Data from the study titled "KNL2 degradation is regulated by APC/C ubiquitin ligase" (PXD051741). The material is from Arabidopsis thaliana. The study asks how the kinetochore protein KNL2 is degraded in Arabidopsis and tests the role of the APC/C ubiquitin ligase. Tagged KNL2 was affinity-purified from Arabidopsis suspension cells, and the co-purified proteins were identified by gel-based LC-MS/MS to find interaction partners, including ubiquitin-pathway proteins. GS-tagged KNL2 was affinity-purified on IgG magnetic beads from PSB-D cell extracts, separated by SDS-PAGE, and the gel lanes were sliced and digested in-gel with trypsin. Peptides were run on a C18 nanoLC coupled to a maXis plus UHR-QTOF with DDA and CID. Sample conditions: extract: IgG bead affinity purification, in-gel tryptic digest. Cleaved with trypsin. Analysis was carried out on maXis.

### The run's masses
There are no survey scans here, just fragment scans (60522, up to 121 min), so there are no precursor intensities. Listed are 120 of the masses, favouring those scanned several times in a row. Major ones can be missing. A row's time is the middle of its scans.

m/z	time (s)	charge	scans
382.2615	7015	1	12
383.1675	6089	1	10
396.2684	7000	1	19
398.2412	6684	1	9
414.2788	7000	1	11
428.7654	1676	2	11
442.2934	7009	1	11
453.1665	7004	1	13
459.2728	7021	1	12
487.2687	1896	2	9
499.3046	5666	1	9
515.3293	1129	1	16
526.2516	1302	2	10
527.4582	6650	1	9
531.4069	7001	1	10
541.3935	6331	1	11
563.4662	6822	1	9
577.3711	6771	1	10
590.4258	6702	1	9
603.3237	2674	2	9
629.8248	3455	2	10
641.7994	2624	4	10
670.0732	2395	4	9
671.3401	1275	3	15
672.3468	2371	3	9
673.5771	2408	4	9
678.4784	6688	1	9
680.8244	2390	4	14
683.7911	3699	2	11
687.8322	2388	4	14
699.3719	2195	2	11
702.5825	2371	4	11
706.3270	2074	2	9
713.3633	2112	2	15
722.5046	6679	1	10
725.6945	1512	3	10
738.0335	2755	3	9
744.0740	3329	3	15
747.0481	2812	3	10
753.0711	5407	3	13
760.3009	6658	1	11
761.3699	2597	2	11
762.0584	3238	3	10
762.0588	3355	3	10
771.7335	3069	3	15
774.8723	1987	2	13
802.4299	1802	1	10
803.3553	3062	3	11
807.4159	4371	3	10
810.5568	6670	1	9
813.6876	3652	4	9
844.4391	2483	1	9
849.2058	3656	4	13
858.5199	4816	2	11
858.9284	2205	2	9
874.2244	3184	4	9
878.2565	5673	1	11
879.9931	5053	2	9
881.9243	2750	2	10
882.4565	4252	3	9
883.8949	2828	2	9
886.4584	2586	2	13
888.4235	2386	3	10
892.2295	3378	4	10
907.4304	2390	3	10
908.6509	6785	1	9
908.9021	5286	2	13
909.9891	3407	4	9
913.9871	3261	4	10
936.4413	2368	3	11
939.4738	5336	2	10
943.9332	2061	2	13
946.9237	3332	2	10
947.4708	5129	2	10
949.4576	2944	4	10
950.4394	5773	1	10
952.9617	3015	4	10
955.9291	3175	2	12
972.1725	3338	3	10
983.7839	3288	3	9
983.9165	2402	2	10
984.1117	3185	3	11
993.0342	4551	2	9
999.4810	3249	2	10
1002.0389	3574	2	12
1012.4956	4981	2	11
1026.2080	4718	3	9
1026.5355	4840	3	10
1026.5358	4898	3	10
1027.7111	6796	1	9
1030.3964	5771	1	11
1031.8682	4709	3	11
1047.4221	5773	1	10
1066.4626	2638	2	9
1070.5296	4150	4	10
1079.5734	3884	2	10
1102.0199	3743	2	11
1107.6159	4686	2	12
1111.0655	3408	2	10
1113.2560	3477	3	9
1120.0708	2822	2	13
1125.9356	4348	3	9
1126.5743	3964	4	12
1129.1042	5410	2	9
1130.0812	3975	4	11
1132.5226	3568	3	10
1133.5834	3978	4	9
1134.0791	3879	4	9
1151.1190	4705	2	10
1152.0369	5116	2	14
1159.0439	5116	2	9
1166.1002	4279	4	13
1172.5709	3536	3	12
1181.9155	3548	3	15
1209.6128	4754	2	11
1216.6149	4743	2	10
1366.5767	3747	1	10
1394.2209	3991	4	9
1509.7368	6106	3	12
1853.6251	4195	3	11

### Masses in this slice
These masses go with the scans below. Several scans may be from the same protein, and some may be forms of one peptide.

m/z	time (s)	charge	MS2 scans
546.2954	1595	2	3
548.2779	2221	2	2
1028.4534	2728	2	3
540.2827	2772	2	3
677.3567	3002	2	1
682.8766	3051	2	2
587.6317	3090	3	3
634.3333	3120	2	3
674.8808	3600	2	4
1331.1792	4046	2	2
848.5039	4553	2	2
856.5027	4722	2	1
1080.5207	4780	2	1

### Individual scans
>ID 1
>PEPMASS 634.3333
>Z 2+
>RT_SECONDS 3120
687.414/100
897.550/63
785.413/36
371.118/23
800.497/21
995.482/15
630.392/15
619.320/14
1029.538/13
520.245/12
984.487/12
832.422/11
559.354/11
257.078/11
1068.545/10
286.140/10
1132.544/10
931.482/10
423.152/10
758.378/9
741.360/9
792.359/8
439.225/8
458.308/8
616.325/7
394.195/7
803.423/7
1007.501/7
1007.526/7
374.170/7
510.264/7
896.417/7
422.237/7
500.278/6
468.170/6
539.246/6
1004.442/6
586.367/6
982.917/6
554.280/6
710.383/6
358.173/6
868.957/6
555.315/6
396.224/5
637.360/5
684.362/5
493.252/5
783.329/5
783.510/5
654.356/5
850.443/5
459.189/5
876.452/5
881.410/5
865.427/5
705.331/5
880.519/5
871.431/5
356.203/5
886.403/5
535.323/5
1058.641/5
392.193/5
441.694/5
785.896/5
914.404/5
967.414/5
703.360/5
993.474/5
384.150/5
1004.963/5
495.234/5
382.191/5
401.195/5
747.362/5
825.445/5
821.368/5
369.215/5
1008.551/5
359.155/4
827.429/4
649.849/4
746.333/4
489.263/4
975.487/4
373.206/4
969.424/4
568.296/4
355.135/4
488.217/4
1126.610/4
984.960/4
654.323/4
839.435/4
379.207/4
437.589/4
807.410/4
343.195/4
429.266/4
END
Call: unknown

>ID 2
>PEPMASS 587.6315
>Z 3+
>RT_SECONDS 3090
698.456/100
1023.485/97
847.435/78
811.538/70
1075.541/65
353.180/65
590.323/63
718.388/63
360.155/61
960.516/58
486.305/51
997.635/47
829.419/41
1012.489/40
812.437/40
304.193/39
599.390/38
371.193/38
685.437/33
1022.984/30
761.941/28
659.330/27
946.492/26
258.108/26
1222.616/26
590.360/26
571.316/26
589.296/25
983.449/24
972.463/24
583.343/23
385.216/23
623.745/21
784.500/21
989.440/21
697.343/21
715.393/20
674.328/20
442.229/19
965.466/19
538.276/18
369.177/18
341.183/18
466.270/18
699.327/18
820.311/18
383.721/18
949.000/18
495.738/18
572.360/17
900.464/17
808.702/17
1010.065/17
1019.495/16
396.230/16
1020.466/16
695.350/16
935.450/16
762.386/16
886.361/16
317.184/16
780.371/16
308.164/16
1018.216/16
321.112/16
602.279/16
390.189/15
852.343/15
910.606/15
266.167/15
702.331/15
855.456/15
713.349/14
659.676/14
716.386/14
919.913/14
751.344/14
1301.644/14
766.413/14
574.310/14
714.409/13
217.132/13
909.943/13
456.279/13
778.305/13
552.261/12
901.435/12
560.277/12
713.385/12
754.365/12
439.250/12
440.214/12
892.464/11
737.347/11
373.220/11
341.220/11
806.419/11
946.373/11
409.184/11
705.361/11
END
Call: EQIAPFDIEFSVTHK
How sure: high, 99%
Source protein: Conserved oligomeric Golgi complex subunit 3 (COG3, F4HQ84)
Explained peaks:
y3+	385.216
y5+	571.316
y6+	718.388
y7+	847.435
y8+	960.516
y9+	1075.541
y9++	538.276
y10+	1222.616
b2+	258.108
b3+	371.193
b4+	442.229
y4-H2O+	466.270
y7-H2O+	829.419
y11-H2O+	1301.644
b3-H2O+	353.180
int(PFD)	360.155
int(PFDIE)	602.279

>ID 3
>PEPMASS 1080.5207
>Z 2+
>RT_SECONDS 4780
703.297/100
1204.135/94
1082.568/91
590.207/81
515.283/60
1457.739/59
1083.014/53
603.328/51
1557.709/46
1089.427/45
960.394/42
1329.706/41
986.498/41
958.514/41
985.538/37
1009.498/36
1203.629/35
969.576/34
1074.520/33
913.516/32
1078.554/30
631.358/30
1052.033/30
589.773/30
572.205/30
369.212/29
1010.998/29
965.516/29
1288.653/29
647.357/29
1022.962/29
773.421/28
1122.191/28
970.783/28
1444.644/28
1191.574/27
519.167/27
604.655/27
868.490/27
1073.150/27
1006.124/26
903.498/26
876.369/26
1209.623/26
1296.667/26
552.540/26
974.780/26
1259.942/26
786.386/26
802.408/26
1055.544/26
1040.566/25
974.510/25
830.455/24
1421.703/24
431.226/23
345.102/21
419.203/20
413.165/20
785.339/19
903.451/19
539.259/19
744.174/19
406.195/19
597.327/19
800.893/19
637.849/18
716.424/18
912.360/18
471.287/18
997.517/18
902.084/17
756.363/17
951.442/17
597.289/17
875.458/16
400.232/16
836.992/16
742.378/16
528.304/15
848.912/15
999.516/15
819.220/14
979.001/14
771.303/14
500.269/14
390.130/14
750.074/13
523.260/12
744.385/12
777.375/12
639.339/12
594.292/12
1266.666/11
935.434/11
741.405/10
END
Call: (+42.01)-MESEAIQEELQNLDVELK
How sure: high, 99%
Source protein: ATP-dependent DNA helicase (AN1_LOCUS3188, A0A654EQ73)
Explained peaks:
y5+	603.328
y6+	716.424
y7+	830.455
y8+	958.514
y11+	1329.706
y12+	1457.739
b3+	390.130
b4+	519.167
b5+	590.207
b6+	703.297
b8+	960.394
b9+	1089.427
b12+	1444.644
b13+	1557.709
y4-NH3+	471.287
b5-H2O+	572.205

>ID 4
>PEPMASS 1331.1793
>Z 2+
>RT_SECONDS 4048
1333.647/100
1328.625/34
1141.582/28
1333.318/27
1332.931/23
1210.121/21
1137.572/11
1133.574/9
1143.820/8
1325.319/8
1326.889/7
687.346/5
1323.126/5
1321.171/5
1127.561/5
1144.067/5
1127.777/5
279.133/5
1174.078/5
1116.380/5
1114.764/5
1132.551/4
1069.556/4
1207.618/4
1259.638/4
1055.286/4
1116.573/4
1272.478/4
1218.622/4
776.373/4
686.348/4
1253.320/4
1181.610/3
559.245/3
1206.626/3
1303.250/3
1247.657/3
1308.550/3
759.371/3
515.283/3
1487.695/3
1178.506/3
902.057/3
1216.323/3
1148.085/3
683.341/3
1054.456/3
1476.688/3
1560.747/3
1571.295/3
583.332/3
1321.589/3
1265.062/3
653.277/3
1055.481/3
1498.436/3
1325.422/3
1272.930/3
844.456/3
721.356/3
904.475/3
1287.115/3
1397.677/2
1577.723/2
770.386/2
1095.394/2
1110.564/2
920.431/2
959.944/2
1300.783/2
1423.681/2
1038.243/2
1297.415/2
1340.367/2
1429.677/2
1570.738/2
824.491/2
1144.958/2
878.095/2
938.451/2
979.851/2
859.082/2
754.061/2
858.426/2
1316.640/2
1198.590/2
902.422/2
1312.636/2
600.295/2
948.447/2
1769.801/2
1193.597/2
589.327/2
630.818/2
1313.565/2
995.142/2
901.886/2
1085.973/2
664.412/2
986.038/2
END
Call: none found

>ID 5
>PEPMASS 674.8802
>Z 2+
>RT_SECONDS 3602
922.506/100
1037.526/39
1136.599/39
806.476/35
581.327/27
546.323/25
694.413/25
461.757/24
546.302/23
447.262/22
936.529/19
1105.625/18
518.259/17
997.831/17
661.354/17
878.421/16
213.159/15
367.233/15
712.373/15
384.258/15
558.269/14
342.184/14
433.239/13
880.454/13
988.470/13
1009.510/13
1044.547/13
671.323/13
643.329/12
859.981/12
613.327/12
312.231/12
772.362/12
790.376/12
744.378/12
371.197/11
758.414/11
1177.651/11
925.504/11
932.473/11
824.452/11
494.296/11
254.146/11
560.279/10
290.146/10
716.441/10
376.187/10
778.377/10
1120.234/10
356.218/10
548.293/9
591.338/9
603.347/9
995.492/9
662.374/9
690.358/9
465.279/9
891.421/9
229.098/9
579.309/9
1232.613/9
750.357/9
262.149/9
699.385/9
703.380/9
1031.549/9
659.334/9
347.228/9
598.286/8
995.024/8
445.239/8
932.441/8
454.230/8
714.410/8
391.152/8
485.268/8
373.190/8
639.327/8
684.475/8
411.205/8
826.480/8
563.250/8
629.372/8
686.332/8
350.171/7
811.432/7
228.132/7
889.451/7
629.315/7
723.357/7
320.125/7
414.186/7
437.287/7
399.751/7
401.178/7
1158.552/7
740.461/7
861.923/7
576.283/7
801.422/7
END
Call: LVVDPMLSFVTK
How sure: high, 99%
Source protein: Conserved oligomeric Golgi complex subunit 3 (COG3, F4HQ84)
Explained peaks:
y3+	347.228
y4+	494.296
y5+	581.327
y6+	694.413
y8+	922.506
y8++	461.757
y9+	1037.526
y10+	1136.599
b2+	213.159
b3+	312.231
int(PML)	342.184
int(LSFV)	447.262
int(PMLSF)	576.283

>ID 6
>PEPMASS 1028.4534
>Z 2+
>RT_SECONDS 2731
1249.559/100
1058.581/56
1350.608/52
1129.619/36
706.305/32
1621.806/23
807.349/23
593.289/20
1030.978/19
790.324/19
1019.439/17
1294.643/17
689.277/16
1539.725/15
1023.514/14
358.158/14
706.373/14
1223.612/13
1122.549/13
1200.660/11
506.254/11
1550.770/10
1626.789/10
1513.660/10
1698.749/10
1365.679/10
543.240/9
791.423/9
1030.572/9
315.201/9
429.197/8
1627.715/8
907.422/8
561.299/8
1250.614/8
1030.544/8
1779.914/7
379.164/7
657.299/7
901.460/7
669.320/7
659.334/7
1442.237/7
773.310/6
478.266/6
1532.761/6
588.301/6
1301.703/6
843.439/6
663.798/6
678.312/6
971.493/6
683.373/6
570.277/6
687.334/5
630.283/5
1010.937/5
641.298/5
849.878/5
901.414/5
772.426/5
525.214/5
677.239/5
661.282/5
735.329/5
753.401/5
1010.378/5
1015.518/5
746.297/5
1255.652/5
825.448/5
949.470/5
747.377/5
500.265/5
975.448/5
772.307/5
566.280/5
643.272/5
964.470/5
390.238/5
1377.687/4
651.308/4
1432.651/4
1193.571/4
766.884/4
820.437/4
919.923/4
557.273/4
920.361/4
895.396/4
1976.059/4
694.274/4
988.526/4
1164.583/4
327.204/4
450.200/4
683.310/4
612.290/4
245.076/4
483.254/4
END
Call: DEIANYTPSDEDLDYPAK
How sure: high, 99%
Source protein: Conserved oligomeric Golgi complex subunit 3 (COG3, F4HQ84)
Explained peaks:
y3+	315.201
y4+	478.266
y5+	593.289
y6+	706.373
y11+	1249.559
y12+	1350.608
y13+	1513.660
y14+	1627.715
y15+	1698.749
y15++	849.878
b2+	245.076
b3+	358.158
b4+	429.197
b5+	543.240
b6+	706.305
b7+	807.349
b6-NH3+	689.277
b7-NH3+	790.324
a6+	678.312
prec-H2O++	1019.439
int(NYT)	379.164
int(ANYT)	450.200

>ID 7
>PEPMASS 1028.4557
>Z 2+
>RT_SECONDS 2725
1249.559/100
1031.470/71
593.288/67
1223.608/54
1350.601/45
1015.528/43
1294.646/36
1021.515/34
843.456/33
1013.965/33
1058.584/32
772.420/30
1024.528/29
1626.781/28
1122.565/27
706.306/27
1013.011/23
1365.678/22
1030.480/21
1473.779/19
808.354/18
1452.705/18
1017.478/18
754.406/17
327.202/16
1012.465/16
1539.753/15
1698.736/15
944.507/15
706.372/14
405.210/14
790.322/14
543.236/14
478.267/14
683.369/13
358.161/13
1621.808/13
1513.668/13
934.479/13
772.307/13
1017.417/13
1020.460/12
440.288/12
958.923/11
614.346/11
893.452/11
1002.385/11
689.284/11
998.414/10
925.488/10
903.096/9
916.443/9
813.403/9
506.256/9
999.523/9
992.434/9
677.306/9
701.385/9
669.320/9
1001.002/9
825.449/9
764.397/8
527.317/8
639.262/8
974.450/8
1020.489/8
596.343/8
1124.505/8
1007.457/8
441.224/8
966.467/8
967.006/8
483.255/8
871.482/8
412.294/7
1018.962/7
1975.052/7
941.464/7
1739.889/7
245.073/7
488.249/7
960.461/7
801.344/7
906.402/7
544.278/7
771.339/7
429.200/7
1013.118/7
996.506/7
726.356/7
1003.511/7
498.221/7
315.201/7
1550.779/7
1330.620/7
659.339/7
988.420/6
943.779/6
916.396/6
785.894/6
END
Same precursor as scan 6 and at about the same time. Recurring here: that scan's y3+, y4+, y5+, y6+, y11+, y12+, y13+ and y15+.
Call: DEIANYTPSDEDLDYPAK
How sure: high, 99%
Source protein: Conserved oligomeric Golgi complex subunit 3 (COG3, F4HQ84)
Explained peaks:
y3+	315.201
y4+	478.267
y5+	593.288
y6+	706.372
y11+	1249.559
y12+	1350.601
y13+	1513.668
y15+	1698.736
b2+	245.073
b3+	358.161
b4+	429.200
b5+	543.236
b6+	706.306
b6-NH3+	689.284
b7-NH3+	790.322

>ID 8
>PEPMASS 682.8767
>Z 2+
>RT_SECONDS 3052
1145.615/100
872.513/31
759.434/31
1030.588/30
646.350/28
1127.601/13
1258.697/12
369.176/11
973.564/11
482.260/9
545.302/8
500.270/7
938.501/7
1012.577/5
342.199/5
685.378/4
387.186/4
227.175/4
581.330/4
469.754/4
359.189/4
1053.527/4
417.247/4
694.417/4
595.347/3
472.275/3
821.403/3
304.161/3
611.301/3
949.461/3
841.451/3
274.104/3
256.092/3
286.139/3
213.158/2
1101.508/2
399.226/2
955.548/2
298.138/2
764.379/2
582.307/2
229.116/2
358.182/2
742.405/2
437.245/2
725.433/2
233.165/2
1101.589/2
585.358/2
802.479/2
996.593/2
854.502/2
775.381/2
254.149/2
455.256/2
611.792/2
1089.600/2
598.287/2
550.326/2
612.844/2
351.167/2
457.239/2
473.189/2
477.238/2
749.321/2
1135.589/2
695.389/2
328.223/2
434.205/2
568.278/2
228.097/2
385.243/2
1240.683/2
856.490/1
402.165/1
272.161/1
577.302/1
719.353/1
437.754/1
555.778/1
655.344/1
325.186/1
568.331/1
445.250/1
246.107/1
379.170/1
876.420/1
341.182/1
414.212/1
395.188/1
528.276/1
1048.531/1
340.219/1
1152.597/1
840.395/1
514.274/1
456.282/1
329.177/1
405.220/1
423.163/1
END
Compared with scan 5, this peptide measures about 15.99 Da heavier. Recurring here: scan 5's b2+, y5+ and y6+. Moved by the same mass, divided by the ion's charge: that scan's y8+ to 938.501, y8++ to 469.754, y9+ to 1053.527, y10+ to 1152.597.
Call: LVVDPM(+15.99)LSFVTK
How sure: fairly high, 90%
Source protein: Conserved oligomeric Golgi complex subunit 3 (COG3, F4HQ84)
Explained peaks:
y5+	581.330
y6+	694.417
y7+	841.451
y8+	938.501
y8++	469.754
y9+	1053.527
y10+	1152.597
b2+	213.158
y8-CH4SO++	437.754
Further peaks fit a co-eluting peptide: DSIVQGFQWGAR/2 at m/z 682.34, with y6+ 764.379, y7+ 821.403, y8+ 949.461, y9+ 1048.531

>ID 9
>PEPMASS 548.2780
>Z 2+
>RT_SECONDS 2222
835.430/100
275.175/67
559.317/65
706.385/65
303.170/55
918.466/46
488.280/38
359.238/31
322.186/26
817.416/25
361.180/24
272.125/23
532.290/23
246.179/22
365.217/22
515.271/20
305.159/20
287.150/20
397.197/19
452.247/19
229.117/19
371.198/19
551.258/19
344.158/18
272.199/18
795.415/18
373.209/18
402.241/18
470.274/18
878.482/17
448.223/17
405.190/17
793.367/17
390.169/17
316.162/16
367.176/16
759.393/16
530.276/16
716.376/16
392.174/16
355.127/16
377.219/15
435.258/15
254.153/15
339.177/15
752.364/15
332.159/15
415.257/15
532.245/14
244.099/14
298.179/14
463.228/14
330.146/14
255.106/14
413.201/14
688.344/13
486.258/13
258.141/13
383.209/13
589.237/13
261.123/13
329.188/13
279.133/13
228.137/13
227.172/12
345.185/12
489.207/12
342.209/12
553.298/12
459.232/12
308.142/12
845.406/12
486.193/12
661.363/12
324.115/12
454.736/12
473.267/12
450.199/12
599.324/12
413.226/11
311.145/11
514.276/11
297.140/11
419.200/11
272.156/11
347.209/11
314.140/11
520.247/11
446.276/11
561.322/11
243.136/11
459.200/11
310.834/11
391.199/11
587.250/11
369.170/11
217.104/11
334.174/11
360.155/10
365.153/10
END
Call: LM(+15.99)EFAEALR
How sure: high, 99%
Source protein: Conserved oligomeric Golgi complex subunit 3 (COG3, F4HQ84)
Explained peaks:
y3+	359.238
y4+	488.280
y5+	559.317
y6+	706.385
y7+	835.430
b2+	261.123
b3+	390.169
y3-NH3+	342.209
y4-H2O+	470.274
y6-NH3++	345.185
y7-H2O+	817.416
y8-CH4SO+	918.466
int(AEA)	272.125

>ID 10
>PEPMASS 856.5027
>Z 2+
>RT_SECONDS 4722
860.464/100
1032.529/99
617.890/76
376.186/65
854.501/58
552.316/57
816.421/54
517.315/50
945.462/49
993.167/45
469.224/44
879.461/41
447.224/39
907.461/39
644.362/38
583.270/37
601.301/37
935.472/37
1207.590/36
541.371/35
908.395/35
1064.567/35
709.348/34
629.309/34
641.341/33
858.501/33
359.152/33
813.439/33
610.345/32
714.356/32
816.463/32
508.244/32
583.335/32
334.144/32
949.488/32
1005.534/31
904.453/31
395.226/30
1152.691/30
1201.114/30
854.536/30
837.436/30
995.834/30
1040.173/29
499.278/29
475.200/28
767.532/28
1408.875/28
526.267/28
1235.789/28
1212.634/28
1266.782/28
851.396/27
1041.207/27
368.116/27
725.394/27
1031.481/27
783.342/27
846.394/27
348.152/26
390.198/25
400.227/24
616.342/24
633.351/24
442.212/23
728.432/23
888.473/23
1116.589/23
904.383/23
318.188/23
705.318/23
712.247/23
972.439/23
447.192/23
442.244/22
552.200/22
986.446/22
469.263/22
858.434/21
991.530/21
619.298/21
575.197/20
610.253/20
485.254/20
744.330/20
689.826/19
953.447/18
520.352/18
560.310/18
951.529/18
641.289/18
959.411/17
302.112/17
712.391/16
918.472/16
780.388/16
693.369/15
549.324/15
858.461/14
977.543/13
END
Call: (+42.01)-VYAAIQQELLPILAK
How sure: low, 40%
Source protein: Conserved oligomeric Golgi complex subunit 3 (COG3, F4HQ84), if the peptide is right
Explained peaks:
y5+	541.371
y7+	767.532
y10+	1152.691
b3+	376.186
b4+	447.224
b5+	560.310
b7+	816.421
b8+	945.462

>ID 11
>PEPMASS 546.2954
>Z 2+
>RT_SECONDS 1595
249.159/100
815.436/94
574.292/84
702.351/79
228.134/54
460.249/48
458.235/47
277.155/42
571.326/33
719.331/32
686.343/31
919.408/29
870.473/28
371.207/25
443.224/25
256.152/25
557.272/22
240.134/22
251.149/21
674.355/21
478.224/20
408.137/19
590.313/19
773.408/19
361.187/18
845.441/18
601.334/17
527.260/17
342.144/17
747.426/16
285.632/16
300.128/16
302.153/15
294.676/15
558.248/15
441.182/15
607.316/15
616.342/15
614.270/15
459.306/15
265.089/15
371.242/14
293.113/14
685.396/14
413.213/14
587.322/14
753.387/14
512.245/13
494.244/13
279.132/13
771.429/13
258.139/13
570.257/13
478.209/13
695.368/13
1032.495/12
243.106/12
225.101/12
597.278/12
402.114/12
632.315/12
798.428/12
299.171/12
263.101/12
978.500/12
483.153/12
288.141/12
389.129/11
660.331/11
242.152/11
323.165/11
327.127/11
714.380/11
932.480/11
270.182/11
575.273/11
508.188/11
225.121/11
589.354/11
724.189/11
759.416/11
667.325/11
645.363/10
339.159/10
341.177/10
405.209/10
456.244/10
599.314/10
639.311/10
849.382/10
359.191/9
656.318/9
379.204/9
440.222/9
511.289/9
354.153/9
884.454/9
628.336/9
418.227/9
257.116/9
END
Call: LYLQNPSTR
How sure: high, 99%
Source protein: Conserved oligomeric Golgi complex subunit 3 (COG3, F4HQ84)
Explained peaks:
y4+	460.249
y5+	574.292
y6+	702.351
y7+	815.436
y8+	978.500
b2+	277.155
y4-NH3+	443.224
y5-NH3+	557.272
a2+	249.159

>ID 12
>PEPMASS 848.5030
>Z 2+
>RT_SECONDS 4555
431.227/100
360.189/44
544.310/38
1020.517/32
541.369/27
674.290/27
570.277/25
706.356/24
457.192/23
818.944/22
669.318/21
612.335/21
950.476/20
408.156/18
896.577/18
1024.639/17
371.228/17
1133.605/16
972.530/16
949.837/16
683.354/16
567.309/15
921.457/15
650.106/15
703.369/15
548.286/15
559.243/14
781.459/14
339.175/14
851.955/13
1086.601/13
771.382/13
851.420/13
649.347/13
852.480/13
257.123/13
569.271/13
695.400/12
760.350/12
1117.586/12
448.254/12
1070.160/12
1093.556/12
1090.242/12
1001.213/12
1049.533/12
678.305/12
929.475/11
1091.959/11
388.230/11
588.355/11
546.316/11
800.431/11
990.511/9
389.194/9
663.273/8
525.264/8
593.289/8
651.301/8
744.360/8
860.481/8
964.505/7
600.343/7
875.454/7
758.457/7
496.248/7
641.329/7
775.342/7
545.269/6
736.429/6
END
Call: (+26.02)-VYAAIQQELLPILAK
How sure: fairly high, 90%
Source protein: Conserved oligomeric Golgi complex subunit 3 (COG3, F4HQ84)
Explained peaks:
y5+	541.369
y8+	896.577
y9+	1024.639
b3+	360.189
b4+	431.227
b5+	544.310
b7+	800.431
b8+	929.475

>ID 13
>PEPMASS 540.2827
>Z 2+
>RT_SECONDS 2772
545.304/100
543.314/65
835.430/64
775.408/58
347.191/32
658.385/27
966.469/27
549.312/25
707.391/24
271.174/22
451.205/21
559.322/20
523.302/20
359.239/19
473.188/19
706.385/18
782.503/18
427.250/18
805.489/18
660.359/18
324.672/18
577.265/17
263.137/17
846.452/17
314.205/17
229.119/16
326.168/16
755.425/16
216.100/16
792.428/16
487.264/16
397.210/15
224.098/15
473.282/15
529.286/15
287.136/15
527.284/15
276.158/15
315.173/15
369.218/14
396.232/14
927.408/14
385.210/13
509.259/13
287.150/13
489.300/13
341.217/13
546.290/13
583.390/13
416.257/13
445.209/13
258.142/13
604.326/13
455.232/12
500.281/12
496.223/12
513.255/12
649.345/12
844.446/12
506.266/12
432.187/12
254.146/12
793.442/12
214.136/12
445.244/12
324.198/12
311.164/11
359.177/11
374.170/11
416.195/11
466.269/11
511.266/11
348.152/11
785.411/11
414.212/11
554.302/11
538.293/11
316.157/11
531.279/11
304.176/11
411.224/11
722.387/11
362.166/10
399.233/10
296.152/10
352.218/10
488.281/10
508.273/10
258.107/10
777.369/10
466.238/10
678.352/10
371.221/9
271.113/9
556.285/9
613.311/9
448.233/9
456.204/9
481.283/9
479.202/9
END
Compared with scan 9, the neutral mass is about 15.99 Da lighter. Recurring here: scan 9's y3+, y4+, y5+, y6+ and y7+. Moved by the same mass: that scan's b3+ to 374.170.
Call: LMEFAEALR
How sure: fairly high, 90%
Source protein: Conserved oligomeric Golgi complex subunit 3 (COG3, F4HQ84)
Explained peaks:
y3+	359.239
y4+	488.281
y5+	559.322
y6+	706.385
y7+	835.430
y8+	966.469
b3+	374.170
y2-NH3+	271.174
prec-H2O++	531.279

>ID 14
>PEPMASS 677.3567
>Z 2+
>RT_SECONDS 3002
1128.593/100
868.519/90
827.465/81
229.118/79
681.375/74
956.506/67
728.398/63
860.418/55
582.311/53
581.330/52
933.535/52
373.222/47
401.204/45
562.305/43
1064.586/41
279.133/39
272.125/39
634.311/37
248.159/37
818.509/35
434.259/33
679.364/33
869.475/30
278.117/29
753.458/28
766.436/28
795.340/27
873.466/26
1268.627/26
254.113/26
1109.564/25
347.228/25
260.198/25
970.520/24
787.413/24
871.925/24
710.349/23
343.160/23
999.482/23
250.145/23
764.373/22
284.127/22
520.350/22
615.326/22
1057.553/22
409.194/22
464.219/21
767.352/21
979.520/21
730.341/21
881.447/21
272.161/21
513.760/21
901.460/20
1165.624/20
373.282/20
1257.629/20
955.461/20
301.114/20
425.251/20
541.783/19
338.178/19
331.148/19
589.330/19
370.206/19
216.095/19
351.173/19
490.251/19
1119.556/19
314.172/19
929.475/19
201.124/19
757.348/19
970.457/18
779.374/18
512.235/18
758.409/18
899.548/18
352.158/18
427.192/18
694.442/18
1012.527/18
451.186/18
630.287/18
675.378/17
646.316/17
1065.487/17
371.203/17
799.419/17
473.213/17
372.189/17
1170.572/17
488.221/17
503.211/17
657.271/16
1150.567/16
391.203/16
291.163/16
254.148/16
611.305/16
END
Call: STTMDGQLFLIK
How sure: fairly high, 90%
Source protein: Conserved oligomeric Golgi complex subunit 3 (COG3, F4HQ84)
Explained peaks:
y2+	260.198
y3+	373.282
y4+	520.350
y7+	818.509
y8+	933.535
y9+	1064.586
y10+	1165.624
b3-H2O+	272.125

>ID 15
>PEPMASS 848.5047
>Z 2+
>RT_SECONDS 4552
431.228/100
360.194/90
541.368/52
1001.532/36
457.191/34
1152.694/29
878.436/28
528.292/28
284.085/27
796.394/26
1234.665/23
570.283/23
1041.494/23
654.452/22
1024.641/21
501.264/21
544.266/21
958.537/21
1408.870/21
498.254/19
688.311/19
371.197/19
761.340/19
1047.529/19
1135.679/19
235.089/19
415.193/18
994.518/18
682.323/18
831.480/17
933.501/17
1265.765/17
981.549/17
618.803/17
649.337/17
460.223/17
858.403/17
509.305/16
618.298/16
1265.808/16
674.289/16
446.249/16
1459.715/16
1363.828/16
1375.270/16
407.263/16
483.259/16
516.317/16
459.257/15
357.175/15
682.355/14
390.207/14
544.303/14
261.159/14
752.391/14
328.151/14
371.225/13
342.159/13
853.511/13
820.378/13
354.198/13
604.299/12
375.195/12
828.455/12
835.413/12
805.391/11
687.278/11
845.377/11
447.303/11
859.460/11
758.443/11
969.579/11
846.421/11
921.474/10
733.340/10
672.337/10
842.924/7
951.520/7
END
Call: (+26.02)-VYAAIQQELLPILAK
How sure: low, 40%
Source protein: Conserved oligomeric Golgi complex subunit 3 (COG3, F4HQ84), if the peptide is right
Explained peaks:
y5+	541.368
y6+	654.452
y9+	1024.641
y10+	1152.694
y11+	1265.765
b3+	360.194
b4+	431.228
b5+	544.303
y10-NH3+	1135.679
b11-H2O+	1234.665
a2+	261.159
a5+	516.317

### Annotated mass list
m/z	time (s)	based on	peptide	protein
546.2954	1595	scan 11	LYLQNPSTR	COG3
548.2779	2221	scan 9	LM(+15.99)EFAEALR	COG3
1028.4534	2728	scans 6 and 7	DEIANYTPSDEDLDYPAK	COG3
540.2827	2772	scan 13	LMEFAEALR	COG3
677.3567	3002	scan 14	STTMDGQLFLIK	COG3
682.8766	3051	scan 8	LVVDPM(+15.99)LSFVTK	COG3
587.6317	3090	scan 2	EQIAPFDIEFSVTHK	COG3
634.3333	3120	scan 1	unknown	-
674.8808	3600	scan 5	LVVDPMLSFVTK	COG3
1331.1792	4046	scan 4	unknown	-
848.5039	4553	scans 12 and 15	(+26.02)-VYAAIQQELLPILAK	COG3
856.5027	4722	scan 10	(+42.01)-VYAAIQQELLPILAK (only a guess)	COG3, if the peptide is right
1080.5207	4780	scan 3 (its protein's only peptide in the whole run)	(+42.01)-MESEAIQEELQNLDVELK	ATP-dependent DNA helicase (A0A654EQ73) (rests on one peptide)

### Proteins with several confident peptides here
- Scans 2, 5, 6, 7, 8, 9, 11, 12, 13 and 14: 7 peptides of Conserved oligomeric Golgi complex subunit 3 (COG3, F4HQ84). These scans cover residues 172-180, 465-482, 556-567, 574-588, 655-666, 709-723 and 726-734 of its 784 residues. Scans 10 and 15 may belong here too.